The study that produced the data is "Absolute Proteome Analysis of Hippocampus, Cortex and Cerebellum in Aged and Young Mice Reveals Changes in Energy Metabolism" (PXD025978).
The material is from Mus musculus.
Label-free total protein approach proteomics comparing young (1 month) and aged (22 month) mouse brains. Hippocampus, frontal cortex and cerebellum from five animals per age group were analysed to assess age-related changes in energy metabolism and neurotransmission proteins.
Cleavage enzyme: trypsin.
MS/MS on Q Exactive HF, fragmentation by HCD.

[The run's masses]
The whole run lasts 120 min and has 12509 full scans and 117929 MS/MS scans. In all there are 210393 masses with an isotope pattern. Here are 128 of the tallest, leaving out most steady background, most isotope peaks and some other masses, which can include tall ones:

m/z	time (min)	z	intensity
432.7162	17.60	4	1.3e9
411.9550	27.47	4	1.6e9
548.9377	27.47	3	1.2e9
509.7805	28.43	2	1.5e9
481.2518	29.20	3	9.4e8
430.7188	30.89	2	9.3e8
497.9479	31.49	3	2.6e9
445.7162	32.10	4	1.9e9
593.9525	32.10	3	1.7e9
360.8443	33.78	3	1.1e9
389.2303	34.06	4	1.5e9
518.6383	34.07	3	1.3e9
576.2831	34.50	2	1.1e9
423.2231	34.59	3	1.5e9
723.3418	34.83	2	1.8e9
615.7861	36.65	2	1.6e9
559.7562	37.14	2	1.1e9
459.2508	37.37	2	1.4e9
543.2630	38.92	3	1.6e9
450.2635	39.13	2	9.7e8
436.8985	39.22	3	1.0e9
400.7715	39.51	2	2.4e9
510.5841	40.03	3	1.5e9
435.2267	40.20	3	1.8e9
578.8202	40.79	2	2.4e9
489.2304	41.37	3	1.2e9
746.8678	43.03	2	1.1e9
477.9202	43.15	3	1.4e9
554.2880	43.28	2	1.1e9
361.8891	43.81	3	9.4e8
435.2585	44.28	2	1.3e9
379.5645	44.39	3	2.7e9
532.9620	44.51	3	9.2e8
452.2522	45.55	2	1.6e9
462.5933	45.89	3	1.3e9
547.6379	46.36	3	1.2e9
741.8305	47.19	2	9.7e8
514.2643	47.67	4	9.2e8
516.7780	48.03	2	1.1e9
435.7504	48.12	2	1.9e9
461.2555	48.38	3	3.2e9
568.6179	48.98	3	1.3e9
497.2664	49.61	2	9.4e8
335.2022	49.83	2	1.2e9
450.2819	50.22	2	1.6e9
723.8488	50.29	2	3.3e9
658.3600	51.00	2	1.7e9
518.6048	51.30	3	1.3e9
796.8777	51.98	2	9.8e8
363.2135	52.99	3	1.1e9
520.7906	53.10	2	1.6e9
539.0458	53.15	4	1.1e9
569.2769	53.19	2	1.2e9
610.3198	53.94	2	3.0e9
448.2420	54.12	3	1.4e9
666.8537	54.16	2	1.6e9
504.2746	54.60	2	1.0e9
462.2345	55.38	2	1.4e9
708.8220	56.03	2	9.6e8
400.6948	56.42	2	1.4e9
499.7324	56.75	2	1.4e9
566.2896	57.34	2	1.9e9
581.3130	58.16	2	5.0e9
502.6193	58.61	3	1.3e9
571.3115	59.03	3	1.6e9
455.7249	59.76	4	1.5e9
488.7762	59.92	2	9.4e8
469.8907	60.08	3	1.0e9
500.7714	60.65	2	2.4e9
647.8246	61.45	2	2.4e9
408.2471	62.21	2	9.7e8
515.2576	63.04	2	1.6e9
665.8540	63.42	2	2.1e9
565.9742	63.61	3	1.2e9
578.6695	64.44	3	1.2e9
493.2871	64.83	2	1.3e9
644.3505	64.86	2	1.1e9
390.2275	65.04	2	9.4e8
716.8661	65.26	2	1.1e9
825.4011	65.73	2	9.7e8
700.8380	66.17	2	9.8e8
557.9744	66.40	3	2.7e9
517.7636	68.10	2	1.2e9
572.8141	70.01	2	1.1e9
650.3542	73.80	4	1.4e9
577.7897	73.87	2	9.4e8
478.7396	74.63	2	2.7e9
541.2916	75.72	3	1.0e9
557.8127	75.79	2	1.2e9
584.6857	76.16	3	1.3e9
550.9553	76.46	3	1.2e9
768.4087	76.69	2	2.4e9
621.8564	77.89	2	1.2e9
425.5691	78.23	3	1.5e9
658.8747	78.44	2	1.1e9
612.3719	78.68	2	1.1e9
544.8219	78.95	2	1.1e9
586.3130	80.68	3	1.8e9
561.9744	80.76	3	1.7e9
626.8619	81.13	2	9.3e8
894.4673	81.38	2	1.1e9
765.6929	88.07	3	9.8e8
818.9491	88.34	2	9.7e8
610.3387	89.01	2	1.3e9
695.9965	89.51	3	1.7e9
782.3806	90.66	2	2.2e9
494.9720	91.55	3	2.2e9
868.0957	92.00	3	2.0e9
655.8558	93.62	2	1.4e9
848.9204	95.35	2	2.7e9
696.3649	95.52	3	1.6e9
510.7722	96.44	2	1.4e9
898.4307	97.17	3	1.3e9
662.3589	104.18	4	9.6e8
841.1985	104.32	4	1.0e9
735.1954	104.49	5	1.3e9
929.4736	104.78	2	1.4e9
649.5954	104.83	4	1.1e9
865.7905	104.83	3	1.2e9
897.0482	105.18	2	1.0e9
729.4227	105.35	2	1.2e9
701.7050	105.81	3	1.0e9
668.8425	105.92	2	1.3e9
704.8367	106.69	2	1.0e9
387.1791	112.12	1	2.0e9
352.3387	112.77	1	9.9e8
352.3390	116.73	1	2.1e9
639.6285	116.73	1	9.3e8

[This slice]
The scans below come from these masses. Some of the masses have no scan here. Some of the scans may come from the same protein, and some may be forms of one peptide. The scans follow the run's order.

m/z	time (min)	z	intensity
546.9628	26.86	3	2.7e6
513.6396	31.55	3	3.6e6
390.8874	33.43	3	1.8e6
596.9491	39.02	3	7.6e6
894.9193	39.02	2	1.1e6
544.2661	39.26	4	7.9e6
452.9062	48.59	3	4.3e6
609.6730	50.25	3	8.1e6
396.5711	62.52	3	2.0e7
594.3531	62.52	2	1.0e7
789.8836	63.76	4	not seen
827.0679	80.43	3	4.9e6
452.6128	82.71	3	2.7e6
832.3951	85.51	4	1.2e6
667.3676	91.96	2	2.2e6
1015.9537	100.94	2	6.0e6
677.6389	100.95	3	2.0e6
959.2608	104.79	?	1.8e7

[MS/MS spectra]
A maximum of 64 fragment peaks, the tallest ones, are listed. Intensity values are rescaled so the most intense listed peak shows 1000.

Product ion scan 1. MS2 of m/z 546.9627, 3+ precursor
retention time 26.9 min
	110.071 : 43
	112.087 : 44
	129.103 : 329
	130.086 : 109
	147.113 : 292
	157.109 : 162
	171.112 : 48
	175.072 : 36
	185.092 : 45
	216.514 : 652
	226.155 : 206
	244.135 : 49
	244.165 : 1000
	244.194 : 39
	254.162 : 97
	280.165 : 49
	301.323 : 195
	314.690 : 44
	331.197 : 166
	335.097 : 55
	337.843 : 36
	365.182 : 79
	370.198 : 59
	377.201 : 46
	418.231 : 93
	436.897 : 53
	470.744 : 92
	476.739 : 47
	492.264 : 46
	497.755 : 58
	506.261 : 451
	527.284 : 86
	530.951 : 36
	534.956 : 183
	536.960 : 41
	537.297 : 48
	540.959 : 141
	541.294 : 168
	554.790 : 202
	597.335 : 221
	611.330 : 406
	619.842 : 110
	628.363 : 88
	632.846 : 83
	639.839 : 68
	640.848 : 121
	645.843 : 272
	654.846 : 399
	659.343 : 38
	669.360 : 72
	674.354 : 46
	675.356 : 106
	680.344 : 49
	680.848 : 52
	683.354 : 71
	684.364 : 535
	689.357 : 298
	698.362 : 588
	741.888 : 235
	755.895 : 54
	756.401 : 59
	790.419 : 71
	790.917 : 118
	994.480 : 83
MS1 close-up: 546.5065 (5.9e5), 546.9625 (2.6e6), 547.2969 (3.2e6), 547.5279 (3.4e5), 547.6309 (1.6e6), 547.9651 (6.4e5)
Assignments: 244.165 (y2), 698.362 (b14 2+), 684.364 (y14-H2O 2+), 506.261 (b10 2+), 611.330 (b12 2+), 654.846 (b13 2+), 129.103 (y1-H2O), 689.357 (b14-H2O 2+), 147.113 (y1), 645.843 (b13-H2O 2+), 741.888 (y15 2+), 226.155 (y2-H2O), 554.790 (b11 2+), 541.294 (p-NH3 3+), 331.197 (y3), 540.959 (p-H2O 3+), 130.086 (y1-NH3), 254.162 (b2), 418.231 (y4), 470.744 (b9 2+), 628.363 (y6), 994.480 (b10-NH3), 185.092 (int(SP)), 112.087 (Imm-R-NH3), 314.690 (y6 2+), 175.072 (int(SS))
Proposed peptide: RPPRATSACAPISSPK
Assignment confidence: 99%

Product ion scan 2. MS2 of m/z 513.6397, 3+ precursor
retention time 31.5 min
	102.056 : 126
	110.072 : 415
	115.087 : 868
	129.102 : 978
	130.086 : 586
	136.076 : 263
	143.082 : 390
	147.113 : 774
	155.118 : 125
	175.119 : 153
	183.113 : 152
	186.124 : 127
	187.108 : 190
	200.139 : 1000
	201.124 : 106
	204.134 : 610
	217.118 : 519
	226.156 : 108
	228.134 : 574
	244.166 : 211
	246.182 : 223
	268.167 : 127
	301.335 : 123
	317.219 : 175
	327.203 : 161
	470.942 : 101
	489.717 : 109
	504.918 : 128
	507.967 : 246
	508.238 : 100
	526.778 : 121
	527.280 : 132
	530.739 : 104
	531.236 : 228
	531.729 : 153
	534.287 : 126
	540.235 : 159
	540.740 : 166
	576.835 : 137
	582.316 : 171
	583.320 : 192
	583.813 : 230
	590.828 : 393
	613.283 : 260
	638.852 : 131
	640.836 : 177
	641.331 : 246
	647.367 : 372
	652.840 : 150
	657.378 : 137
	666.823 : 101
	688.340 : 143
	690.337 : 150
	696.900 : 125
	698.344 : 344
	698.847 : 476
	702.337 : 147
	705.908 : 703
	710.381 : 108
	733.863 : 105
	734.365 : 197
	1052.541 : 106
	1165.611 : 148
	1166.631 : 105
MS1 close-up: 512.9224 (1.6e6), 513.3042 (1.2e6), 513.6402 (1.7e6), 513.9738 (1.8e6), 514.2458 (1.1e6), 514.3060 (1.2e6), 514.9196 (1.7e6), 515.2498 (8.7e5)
Assignments: 129.102 (y1-H2O), 147.113 (y1), 705.908 (y13 2+), 130.086 (y1-NH3), 590.828 (b11 2+), 647.367 (b12 2+), 507.967 (p-NH3 3+), 246.182 (y2), 582.316 (b11-NH3 2+), 327.203 (a3), 657.378 (y12 2+), 638.852 (b12-NH3 2+), 102.056 (Imm-E), 534.287 (b10 2+), 696.900 (b13 2+), 226.156 (b2), 470.942 (y13 3+)
Proposed peptide: KPEQGQRVSGILVK
Assignment confidence: 90%

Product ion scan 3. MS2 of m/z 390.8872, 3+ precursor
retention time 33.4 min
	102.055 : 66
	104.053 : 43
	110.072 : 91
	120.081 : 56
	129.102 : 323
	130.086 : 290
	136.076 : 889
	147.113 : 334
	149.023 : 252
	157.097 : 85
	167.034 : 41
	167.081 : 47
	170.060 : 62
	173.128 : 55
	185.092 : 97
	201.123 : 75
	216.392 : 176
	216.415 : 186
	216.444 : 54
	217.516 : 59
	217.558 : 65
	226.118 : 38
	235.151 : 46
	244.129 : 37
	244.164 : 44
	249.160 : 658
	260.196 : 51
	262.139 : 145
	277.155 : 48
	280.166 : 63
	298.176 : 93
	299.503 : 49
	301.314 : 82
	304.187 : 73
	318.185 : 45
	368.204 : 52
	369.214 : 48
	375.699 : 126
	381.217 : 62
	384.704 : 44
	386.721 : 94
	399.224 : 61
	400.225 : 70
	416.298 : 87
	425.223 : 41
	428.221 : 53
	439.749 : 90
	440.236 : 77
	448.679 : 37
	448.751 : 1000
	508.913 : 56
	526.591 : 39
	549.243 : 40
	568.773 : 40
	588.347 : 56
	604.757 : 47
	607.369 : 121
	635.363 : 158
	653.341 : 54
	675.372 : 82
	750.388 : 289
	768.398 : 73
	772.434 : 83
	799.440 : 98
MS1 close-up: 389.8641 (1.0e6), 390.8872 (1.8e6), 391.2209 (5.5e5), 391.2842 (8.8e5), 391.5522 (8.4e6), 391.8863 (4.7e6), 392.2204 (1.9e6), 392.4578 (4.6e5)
Assignments: 147.113 (y1), 129.102 (y1-H2O), 130.086 (y1-NH3), 185.092 (b2), 386.721 (y7 2+), 298.176 (b3), 416.298 (y3), 157.097 (a2), 772.434 (y7), 280.166 (b3-H2O), 381.217 (b4-H2O), 399.224 (b4), 588.347 (y5), 167.081 (b2-H2O)
Proposed peptide: PSLTPSGDLRK
Assignment confidence: 99%

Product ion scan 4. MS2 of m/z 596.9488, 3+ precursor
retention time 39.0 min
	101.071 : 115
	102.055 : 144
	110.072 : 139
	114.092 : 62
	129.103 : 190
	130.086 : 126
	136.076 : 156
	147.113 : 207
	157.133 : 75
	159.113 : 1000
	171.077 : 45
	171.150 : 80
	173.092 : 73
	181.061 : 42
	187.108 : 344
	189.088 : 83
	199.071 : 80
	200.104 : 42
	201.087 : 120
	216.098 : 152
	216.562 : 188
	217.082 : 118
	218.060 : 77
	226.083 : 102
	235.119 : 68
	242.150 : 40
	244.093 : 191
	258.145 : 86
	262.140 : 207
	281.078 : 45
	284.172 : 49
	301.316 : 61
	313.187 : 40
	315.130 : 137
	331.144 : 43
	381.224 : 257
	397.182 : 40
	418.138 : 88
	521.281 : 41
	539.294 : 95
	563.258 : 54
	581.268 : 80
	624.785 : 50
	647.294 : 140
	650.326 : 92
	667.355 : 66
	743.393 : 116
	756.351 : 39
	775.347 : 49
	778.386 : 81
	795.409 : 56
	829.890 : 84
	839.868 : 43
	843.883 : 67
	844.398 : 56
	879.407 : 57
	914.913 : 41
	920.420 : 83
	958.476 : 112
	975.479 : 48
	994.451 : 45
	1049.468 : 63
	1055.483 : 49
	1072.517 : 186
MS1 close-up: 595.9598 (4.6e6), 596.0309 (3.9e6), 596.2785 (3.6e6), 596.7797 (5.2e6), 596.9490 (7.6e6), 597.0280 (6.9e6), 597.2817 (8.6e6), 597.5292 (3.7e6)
Assignments: 159.113 (a2), 187.108 (b2), 381.224 (y3), 147.113 (y1), 244.093 (int(EN)), 129.103 (y1-H2O), 1072.517 (y9), 136.076 (Imm-Y), 216.098 (int(EN-CO)), 102.055 (Imm-E), 110.072 (Imm-H), 315.130 (int(AEN)), 130.086 (y1-NH3), 201.087 (int(AE)), 101.071 (Imm-Q), 958.476 (y8), 226.083 (int(EN-H2O)), 539.294 (y5), 650.326 (y6-NH3), 418.138 (int(AENC)), 258.145 (b3), 778.386 (y7-NH3), 218.060 (int(NC)), 173.092 (int(AE-CO)), 235.119 (int(PH)), 667.355 (y6), 795.409 (y7), 284.172 (y2), 1055.483 (y9-NH3), 331.144 (int(NCI)), 521.281 (y5-H2O)
Proposed peptide: SVAENCINYQQGTPHK
Assignment confidence: 99%

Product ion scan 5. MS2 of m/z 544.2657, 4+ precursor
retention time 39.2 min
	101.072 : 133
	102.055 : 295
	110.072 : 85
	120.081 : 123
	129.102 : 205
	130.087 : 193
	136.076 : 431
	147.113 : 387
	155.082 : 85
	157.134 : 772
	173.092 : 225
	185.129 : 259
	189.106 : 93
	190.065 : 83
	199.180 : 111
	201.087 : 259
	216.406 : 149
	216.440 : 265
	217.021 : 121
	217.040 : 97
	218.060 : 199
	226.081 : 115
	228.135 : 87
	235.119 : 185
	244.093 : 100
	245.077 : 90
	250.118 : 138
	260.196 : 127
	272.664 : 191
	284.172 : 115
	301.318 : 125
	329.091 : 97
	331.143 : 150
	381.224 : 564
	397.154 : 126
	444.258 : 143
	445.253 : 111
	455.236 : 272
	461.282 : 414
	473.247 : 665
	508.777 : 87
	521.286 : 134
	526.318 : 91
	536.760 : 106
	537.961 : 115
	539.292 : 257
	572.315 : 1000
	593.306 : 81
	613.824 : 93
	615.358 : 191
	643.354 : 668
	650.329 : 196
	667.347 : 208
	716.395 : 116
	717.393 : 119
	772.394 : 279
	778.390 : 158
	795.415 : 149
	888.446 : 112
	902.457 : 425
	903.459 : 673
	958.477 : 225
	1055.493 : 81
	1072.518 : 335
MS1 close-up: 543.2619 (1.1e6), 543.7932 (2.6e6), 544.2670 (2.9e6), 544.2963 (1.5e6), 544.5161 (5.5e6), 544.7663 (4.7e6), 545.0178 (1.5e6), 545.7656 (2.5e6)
Against scan 4, this peptide measures about 385.21 Da heavier. Recurring here: scan 4's y1, y2, y3, y5, y6, y7, y8 and y9. Moved by the same mass: scan 4's b2 to 572.315 (b6 here), b3 to 643.354 (b7 here).
Assignments: 572.315 (b6), 643.354 (b7), 473.247 (b5), 381.224 (y3), 136.076 (Imm-Y), 147.113 (y1), 1072.518 (y9), 102.055 (Imm-E), 772.394 (b8), 455.236 (b5-H2O), 201.087 (int(AE)), 539.292 (y5), 173.092 (int(AE-CO)), 958.477 (y8), 667.347 (y6), 129.102 (y1-H2O), 218.060 (int(NC)), 650.329 (y6-NH3), 130.087 (y1-NH3), 615.358 (a7), 235.119 (int(PH)), 778.390 (y7-NH3), 331.143 (int(NCI)), 795.415 (y7), 521.286 (y5-H2O), 101.072 (Imm-Q), 284.172 (y2), 226.081 (int(EN-H2O)), 445.253 (a5), 536.760 (y9 2+), 244.093 (int(EN)), 228.135 (int(IN)), 110.072 (Imm-H), 190.065 (int(NC-CO)), 593.306 (y10 2+), 1055.493 (y9-NH3)
Proposed peptide: SRAASVAENCINYQQGTPHK
Assignment confidence: 99%

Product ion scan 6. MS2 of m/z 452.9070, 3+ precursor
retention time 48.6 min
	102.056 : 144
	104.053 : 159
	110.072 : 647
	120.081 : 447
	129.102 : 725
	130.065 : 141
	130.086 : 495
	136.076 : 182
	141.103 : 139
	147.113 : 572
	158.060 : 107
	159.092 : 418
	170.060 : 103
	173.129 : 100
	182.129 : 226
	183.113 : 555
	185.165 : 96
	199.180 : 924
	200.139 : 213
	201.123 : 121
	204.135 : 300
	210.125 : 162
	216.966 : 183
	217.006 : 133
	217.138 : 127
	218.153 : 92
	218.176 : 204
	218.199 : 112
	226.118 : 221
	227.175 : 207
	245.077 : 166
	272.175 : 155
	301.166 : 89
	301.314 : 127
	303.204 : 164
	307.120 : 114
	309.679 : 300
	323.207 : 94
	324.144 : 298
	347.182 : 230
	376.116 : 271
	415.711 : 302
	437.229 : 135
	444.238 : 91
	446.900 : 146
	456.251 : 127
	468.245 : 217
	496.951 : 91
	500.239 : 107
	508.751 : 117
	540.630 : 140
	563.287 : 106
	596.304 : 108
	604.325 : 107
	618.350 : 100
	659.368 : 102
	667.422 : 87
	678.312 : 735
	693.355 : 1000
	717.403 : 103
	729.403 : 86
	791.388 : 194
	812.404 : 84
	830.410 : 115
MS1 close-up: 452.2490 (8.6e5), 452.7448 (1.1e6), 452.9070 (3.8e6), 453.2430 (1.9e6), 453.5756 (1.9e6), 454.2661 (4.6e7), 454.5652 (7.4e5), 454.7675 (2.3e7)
Assignments: 693.355 (y6), 129.102 (y1-H2O), 110.072 (Imm-H), 147.113 (y1), 130.086 (y1-NH3), 159.092 (Imm-W), 415.711 (y7 2+), 347.182 (y6 2+), 468.245 (y4), 200.139 (a2), 136.076 (Imm-Y), 210.125 (b2-H2O), 446.900 (p-H2O 3+), 437.229 (int(LWH)), 508.751 (y8 2+), 830.410 (y7), 596.304 (y5), 500.239 (y8-NH3 2+), 323.207 (b3-H2O), 812.404 (y7-H2O)
Proposed peptide: QVLWHPQYGTK
Assignment confidence: 99%

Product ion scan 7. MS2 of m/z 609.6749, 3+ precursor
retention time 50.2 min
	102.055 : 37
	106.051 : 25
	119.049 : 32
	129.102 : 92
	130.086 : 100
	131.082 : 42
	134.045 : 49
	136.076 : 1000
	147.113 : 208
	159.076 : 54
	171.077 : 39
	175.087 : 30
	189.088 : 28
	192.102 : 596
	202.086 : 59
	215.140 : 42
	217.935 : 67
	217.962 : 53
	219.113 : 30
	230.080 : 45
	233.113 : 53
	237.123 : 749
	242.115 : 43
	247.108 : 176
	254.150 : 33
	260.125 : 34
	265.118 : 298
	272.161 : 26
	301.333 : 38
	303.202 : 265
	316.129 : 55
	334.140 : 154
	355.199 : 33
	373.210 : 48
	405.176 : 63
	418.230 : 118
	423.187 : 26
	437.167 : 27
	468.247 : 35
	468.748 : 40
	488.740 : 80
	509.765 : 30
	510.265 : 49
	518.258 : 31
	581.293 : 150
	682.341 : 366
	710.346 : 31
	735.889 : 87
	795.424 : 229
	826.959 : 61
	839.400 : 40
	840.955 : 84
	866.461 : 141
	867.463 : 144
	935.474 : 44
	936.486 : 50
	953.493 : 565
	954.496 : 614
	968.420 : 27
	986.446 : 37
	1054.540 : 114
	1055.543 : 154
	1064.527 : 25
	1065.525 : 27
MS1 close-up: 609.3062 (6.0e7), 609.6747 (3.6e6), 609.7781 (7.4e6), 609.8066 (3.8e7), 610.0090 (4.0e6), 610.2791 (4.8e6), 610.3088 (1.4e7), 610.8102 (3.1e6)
Assignments: 147.113 (y1), 130.086 (y1-NH3), 129.102 (y1-H2O), 735.889 (b15 2+), 840.955 (b17 2+), 102.055 (Imm-E), 272.161 (a3)
Proposed peptide: GLESRADSIGSGRAIPIK
Assignment confidence: 60%
Also possible: none of these (40%)

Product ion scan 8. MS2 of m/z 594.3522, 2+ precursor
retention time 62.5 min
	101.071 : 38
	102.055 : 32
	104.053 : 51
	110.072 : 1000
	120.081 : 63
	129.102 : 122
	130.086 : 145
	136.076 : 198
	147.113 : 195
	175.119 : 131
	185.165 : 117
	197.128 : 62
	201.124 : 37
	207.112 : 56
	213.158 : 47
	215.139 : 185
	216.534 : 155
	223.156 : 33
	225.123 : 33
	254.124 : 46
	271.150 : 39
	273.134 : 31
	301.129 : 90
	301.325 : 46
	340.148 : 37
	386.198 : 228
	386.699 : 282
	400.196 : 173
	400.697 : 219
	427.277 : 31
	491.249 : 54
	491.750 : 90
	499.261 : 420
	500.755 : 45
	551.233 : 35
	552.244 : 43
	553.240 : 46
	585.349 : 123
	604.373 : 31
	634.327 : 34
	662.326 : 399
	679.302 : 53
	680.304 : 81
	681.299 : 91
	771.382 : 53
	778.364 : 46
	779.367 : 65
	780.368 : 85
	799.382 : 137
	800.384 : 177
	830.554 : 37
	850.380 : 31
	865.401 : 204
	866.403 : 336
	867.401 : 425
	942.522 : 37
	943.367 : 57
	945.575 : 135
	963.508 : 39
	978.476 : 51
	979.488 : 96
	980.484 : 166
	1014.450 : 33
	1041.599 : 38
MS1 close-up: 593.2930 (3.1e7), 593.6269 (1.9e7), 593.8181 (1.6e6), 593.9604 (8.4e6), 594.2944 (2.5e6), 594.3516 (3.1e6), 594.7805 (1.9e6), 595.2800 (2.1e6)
Assignments: 147.113 (y1), 215.139 (a2), 130.086 (y1-NH3), 945.575 (y8), 585.349 (p-H2O 2+), 129.102 (y1-H2O), 1041.599 (b9), 830.554 (y7), 340.148 (b3-H2O), 942.522 (b8), 225.123 (b2-H2O), 102.055 (a1), 604.373 (y5)
Proposed peptide: EIDLLRTTVK
Assignment confidence: 90%
Likely also present: NRLDYHISVQNMMR (3+, m/z 592.96): 175.119 (y1), 271.150 (b2), 499.261 (b4), 662.326 (b5), 679.302 (y5), 799.382 (b6), 865.401 (y7)

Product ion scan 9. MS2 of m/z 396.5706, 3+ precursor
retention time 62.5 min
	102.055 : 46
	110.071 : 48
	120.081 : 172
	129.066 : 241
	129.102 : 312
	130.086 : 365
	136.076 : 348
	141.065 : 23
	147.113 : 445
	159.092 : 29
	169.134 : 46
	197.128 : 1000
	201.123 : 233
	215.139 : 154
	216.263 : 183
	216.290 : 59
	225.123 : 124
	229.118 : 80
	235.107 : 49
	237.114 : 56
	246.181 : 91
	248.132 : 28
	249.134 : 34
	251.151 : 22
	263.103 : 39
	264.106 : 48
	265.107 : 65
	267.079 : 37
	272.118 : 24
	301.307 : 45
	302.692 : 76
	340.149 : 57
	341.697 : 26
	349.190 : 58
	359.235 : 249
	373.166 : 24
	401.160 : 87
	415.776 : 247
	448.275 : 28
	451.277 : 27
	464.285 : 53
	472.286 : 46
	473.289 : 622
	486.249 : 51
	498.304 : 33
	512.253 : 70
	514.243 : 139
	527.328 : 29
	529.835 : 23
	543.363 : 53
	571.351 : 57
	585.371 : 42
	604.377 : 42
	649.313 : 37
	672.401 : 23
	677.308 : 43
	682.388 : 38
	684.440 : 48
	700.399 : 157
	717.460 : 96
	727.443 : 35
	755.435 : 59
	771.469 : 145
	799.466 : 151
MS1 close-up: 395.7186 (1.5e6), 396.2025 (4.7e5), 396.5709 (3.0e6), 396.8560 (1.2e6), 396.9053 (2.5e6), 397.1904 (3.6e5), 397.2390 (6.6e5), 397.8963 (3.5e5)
Assignments: 473.289 (y8 2+), 147.113 (y1), 130.086 (y1-NH3), 129.102 (y1-H2O), 359.235 (y6 2+), 415.776 (y7 2+), 215.139 (a2), 225.123 (b2-H2O), 717.460 (y6), 246.181 (y2), 302.692 (y5 2+), 340.149 (b3-H2O), 464.285 (y8-H2O 2+), 472.286 (int(LRTT)), 102.055 (a1), 604.377 (y5), 498.304 (int(DLLR)), 448.275 (y4), 529.835 (y9 2+)
Proposed peptide: EIDLLRTTVK
Assignment confidence: 99%

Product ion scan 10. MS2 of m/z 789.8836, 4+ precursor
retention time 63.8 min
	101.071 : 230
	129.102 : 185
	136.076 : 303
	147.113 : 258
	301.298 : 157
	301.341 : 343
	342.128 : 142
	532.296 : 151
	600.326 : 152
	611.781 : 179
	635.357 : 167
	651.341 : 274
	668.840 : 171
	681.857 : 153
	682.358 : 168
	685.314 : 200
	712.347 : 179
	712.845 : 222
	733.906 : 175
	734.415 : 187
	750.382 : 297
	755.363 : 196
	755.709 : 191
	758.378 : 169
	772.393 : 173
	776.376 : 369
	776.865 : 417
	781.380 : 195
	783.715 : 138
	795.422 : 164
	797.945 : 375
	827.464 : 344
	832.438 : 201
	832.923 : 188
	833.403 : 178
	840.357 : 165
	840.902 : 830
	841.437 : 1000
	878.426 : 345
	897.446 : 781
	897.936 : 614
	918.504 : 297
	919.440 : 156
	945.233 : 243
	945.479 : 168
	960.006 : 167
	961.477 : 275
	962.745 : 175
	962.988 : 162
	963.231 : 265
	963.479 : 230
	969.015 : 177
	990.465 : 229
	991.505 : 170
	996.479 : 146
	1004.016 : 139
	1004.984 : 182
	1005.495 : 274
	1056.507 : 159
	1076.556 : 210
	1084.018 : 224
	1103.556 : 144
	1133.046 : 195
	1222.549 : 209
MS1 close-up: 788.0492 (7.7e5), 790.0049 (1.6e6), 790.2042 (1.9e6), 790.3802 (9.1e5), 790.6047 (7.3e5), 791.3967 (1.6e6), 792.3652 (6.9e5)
Assignments: 827.464 (b7), 136.076 (Imm-Y), 750.382 (y7), 147.113 (y1), 101.071 (Imm-Q), 1222.549 (y11), 129.102 (y1-H2O), 611.781 (y11 2+), 682.358 (b12 2+ M+1), 635.357 (y6), 795.422 (b14 2+), 681.857 (b12 2+), 600.326 (b11 2+)
Proposed peptide: SALVHRYLTGTYVQEESPEDMDAGGRFK
Assignment confidence: 90%

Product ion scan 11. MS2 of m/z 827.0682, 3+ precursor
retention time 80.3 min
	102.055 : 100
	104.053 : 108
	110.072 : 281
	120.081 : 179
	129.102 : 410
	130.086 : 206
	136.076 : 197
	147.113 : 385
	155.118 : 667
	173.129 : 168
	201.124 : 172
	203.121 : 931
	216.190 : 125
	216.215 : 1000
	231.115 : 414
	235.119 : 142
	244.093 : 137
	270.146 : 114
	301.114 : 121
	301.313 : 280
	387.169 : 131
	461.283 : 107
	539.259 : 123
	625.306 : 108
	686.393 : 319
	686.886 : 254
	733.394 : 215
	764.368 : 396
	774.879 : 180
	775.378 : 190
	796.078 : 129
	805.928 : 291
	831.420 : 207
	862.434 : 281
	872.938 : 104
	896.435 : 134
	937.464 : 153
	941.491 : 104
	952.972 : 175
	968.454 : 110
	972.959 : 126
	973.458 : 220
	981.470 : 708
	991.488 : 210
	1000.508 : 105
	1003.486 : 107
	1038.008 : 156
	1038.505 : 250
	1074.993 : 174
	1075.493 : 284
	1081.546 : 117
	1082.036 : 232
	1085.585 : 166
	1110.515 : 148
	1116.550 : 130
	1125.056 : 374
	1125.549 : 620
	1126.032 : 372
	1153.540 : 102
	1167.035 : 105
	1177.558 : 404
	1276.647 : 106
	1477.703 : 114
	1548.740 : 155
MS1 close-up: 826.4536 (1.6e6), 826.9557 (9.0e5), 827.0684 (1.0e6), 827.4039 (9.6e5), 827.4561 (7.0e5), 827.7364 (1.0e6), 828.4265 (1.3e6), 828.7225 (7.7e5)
Assignments: 203.121 (a2), 981.470 (y18 2+), 1125.549 (y21 2+ M+1), 231.115 (b2), 129.102 (y1-H2O), 1177.558 (y10), 147.113 (y1), 1125.056 (y21 2+), 862.434 (y8), 1038.505 (y19 2+ M+1), 973.458 (y9-H2O), 733.394 (y7), 991.488 (y9), 831.420 (y15 2+), 130.086 (y1-NH3), 775.378 (y14 2+ M+1), 774.879 (y14 2+), 952.972 (y17 2+), 201.124 (int(SI)), 173.129 (int(SI-CO)), 1038.008 (y19 2+), 1548.740 (y14), 244.093 (int(NE)), 387.169 (b4-H2O), 1116.550 (b11), 972.959 (y18-NH3 2+), 301.114 (int(GNE)), 1081.546 (y20 2+), 1477.703 (y13), 104.053 (Imm-M), 461.283 (y4), 1276.647 (y11), 1167.035 (b22 2+), 102.055 (Imm-E)
Proposed peptide: VMSSIGNELANSVWEEGSQGRTK
Assignment confidence: 99%

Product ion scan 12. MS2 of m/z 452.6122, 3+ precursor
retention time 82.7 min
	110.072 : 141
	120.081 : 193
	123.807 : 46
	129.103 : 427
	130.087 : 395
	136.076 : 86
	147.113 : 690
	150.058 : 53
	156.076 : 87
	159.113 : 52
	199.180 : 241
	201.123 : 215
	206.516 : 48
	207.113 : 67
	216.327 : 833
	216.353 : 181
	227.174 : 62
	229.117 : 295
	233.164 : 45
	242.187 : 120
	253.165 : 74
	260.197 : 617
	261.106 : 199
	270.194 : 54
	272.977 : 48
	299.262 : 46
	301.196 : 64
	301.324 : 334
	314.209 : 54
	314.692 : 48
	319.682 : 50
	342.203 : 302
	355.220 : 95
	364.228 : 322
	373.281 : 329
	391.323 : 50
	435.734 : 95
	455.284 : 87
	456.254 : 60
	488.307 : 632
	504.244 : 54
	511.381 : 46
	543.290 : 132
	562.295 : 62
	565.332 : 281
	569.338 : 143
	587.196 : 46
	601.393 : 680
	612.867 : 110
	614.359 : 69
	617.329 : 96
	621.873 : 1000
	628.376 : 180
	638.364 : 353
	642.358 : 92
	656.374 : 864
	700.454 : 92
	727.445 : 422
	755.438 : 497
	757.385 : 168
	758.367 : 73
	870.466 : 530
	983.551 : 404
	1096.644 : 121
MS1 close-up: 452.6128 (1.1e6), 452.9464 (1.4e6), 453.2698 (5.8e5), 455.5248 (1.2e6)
Assignments: 621.873 (y11 2+), 656.374 (b6), 147.113 (y1), 601.393 (y5), 488.307 (y4), 260.197 (y2), 755.438 (b7), 129.103 (y1-H2O), 727.445 (a7), 983.551 (b9), 130.087 (y1-NH3), 638.364 (b6-H2O), 373.281 (y3), 342.203 (int(LDI)), 229.117 (int(LD)), 565.332 (y10 2+), 199.180 (a2), 201.123 (int(LD-CO)), 628.376 (a6), 569.338 (b5), 1096.644 (b10), 242.187 (y2-H2O), 612.867 (y11-H2O 2+), 700.454 (y6), 455.284 (int(LDIL)), 301.196 (y5 2+), 227.174 (b2), 456.254 (int(LREG)), 270.194 (int(LR)), 319.682 (b6-H2O 2+)
Proposed peptide: ILREGSVLDILK
Assignment confidence: 99%

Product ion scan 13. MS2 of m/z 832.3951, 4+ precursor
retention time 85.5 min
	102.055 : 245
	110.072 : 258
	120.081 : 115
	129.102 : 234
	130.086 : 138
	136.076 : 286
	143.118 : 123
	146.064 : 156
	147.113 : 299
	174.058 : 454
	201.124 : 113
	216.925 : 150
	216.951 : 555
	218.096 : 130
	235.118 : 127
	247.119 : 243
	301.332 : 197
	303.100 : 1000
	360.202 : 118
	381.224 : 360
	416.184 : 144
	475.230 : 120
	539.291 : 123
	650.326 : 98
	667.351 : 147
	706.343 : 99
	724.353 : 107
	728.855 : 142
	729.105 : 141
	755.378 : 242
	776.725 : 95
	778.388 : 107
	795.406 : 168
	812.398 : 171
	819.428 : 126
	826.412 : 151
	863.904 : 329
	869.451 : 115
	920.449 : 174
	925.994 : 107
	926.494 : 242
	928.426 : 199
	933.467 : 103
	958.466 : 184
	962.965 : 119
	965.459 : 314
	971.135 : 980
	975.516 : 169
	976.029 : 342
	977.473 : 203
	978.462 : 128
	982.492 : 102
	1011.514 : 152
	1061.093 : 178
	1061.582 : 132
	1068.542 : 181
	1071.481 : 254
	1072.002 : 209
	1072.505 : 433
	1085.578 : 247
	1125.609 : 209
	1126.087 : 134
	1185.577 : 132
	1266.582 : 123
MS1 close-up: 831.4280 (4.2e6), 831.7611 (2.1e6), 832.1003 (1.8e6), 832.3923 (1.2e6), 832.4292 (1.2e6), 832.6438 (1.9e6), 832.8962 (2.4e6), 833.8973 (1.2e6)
Compared with scan 5, the neutral mass is about 1152.52 Da heavier. Shared peaks include scan 5's y1, y3, y5, y6, y7, y8 and y9.
Assignments: 303.100 (b2), 971.135 (y27 3+), 174.058 (b1), 1072.505 (y9), 381.224 (y3), 147.113 (y1), 136.076 (Imm-Y), 110.072 (Imm-H), 1071.481 (b20 2+), 102.055 (Imm-E), 129.102 (y1-H2O), 958.466 (y8), 795.406 (y7), 146.064 (a1), 667.351 (y6), 416.184 (b3), 130.086 (y1-NH3), 235.118 (int(PH)), 539.291 (y5), 1266.582 (b23 2+), 962.965 (b18 2+), 778.388 (y7-NH3), 650.326 (y6-NH3)
Proposed peptide: (ac)-MEIPPTHYAASRAASVAENCINYQQGTPHK
Assignment confidence: 90%

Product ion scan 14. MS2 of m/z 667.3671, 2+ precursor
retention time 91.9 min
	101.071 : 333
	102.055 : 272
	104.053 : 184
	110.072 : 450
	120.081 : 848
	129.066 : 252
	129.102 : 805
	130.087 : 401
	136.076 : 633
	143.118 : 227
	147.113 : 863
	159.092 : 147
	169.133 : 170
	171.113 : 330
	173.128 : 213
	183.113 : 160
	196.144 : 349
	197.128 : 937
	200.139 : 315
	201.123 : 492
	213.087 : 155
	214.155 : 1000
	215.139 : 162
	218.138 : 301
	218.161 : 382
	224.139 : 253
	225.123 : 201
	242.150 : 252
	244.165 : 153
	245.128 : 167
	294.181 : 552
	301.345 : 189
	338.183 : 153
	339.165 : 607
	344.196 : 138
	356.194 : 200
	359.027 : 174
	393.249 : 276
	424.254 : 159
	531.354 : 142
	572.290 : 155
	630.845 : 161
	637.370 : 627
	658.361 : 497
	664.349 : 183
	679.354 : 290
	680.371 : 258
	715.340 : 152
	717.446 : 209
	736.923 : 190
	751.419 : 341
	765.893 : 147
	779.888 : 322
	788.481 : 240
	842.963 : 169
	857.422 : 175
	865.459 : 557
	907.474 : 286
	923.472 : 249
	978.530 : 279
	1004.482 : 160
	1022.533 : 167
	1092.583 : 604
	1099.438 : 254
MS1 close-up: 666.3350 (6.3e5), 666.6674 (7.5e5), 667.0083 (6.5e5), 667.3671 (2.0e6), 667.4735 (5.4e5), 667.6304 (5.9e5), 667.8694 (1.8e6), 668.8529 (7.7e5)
Assignments: 214.155 (a2), 147.113 (y1), 120.081 (Imm-F), 129.102 (y1-H2O), 637.370 (y5), 339.165 (b3-NH3), 1092.583 (y9), 865.459 (y7), 294.181 (y2), 658.361 (p-H2O 2+), 130.087 (y1-NH3), 751.419 (y6), 101.071 (a1), 679.354 (b6-H2O), 393.249 (y3), 224.139 (b2-H2O), 242.150 (b2), 923.472 (b8-H2O), 225.123 (b2-NH3), 356.194 (b3), 1022.533 (b9-H2O), 245.128 (int(PF)), 338.183 (b3-H2O), 344.196 (int(PFV))
Proposed peptide: QININNPFVFK
Assignment confidence: 99%

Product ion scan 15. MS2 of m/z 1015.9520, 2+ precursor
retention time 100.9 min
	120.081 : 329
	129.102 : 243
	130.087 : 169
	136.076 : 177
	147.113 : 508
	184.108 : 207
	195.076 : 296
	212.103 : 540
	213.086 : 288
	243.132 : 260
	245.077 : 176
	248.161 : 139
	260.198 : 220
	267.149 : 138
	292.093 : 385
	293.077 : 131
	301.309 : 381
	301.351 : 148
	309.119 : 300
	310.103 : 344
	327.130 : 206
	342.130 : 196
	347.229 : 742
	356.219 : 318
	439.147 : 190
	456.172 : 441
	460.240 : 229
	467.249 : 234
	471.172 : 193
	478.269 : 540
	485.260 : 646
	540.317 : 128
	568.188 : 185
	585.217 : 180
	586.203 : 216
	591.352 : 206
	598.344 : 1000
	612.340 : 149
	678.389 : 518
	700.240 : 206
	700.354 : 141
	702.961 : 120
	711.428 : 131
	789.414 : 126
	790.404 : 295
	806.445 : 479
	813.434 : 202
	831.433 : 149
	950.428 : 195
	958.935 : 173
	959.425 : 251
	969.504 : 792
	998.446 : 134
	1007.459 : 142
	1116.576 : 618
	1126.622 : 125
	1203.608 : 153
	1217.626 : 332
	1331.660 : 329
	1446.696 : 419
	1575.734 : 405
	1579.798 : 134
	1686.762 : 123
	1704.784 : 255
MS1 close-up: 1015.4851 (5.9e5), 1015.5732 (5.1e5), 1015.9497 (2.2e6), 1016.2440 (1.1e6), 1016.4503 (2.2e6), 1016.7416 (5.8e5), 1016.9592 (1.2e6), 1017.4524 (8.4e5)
Assignments: 969.504 (y8), 347.229 (y3), 485.260 (y8 2+), 1116.576 (y9), 212.103 (b2), 478.269 (y4), 678.389 (y6), 147.113 (y1), 806.445 (y7), 456.172 (b4), 1446.696 (y12), 1575.734 (y13), 310.103 (b3-NH3), 1217.626 (y10), 120.081 (Imm-F), 1331.660 (y11), 309.119 (b3-H2O), 195.076 (b2-NH3), 213.086 (int(PD)), 1704.784 (y14), 129.102 (y1-H2O), 260.198 (y2), 586.203 (int(PDEED)), 184.108 (a2), 327.130 (b3), 700.240 (b6), 591.352 (y5), 342.130 (int(PDE)), 950.428 (y16-NH3 2+), 471.172 (int(PDEE)), 439.147 (b4-NH3), 568.188 (b5-NH3), 585.217 (b5), 136.076 (Imm-Y), 245.077 (int(DE)), 958.935 (y16 2+), 130.087 (y1-NH3), 789.414 (y7-NH3), 1686.762 (y14-H2O)
Proposed peptide: NPDEEDNTFYQSLMSLK
Assignment confidence: 99%

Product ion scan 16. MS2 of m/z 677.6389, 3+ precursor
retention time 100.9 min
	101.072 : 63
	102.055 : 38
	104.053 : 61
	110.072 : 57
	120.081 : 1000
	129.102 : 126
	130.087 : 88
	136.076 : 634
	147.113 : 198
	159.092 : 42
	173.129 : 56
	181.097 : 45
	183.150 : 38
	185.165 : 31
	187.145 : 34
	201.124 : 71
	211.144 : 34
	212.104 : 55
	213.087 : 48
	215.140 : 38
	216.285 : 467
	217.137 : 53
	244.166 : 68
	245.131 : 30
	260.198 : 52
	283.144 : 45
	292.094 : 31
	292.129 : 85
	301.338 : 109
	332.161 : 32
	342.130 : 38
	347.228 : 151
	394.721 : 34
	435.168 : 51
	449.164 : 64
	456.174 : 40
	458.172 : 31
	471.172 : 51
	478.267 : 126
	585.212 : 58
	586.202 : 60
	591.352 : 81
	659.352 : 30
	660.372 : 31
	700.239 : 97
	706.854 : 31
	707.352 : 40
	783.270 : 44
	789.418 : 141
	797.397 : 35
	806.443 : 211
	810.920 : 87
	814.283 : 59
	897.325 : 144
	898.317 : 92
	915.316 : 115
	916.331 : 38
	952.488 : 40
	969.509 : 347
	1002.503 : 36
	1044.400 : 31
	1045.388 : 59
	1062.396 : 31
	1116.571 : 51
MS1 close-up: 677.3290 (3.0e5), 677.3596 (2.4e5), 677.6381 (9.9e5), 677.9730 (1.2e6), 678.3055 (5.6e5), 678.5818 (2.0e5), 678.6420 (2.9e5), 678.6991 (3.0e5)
The same neutral mass as scan 15, at another charge and at about the same time. Recurring here: scan 15's y1, y2, y3, y4, y5, y7, y8 and y9.
Assignments: 120.081 (Imm-F), 136.076 (Imm-Y), 969.509 (y8), 806.443 (y7), 147.113 (y1), 347.228 (y3), 897.325 (b8-H2O), 789.418 (y7-NH3), 129.102 (y1-H2O), 478.267 (y4), 700.239 (b6), 130.087 (y1-NH3), 292.129 (int(YQ)), 591.352 (y5), 201.124 (int(SL)), 101.072 (Imm-Q), 104.053 (Imm-M), 814.283 (b7), 585.212 (b5), 173.129 (int(SL-CO)), 212.104 (b2), 217.137 (int(LM-CO)), 260.198 (y2), 471.172 (int(PDEE)), 1116.571 (y9), 213.087 (int(PD)), 456.174 (b4), 952.488 (y8-NH3), 342.130 (int(PDE)), 102.055 (Imm-E), 394.721 (y7-H2O 2+), 332.161 (int(SLM)), 660.372 (y6-H2O), 1044.400 (b9-H2O), 1062.396 (b9), 245.131 (int(LM))
Proposed peptide: NPDEEDNTFYQSLMSLK
Assignment confidence: 99%

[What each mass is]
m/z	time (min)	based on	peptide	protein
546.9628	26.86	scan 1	RPPRATSACAPISSPK	Agap1
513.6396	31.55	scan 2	KPEQGQRVSGILVK	Cpsf3
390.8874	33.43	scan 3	PSLTPSGDLRK	Nup153
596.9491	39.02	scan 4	SVAENCINYQQGTPHK	Lxn
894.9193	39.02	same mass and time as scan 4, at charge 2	SVAENCINYQQGTPHK	Lxn
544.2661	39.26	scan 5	SRAASVAENCINYQQGTPHK	Lxn
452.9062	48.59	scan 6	QVLWHPQYGTK	Lxn
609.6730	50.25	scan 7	GLESRADSIGSGRAIPIK (uncertain)	Agap1, if the peptide is right
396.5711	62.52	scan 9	EIDLLRTTVK	Agap1 (or a close relative)
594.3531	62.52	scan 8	EIDLLRTTVK	Agap1 (or a close relative)
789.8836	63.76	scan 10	SALVHRYLTGTYVQEESPEDMDAGGRFK	a variant or close relative of Agap1
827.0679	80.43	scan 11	VMSSIGNELANSVWEEGSQGRTK	Agap1
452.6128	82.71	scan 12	ILREGSVLDILK	Nup153
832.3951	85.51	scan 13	(ac)-MEIPPTHYAASRAASVAENCINYQQGTPHK	Lxn
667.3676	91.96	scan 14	QININNPFVFK	Cpsf3
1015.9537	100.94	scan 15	NPDEEDNTFYQSLMSLK	Lxn
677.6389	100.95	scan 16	NPDEEDNTFYQSLMSLK	Lxn
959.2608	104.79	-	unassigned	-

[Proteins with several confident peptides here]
- Scans 1, 8, 9, 10 and 11: 4 peptides of Arf-GAP with GTPase, ANK repeat and PH domain-containing protein 1 (Agap1, Q8BXK8) or of its close relatives. Scan 7 may belong here too.
- Scans 2 and 14: 2 peptides of Cleavage and polyadenylation specificity factor subunit 3 (Cpsf3, Q9QXK7). These scans cover residues 296-306 and 474-487 of its 684 residues.
- Scans 3 and 12: 2 peptides of Nuclear pore complex protein Nup153 (Nup153, E9Q3G8). These scans cover residues 386-396 and 598-609 of its 1462 residues.
- Scans 4, 5, 6, 13, 15 and 16: 5 peptides of Latexin (Lxn, P70202). These scans cover residues 1-30, 98-114 and 198-208 of its 222 residues.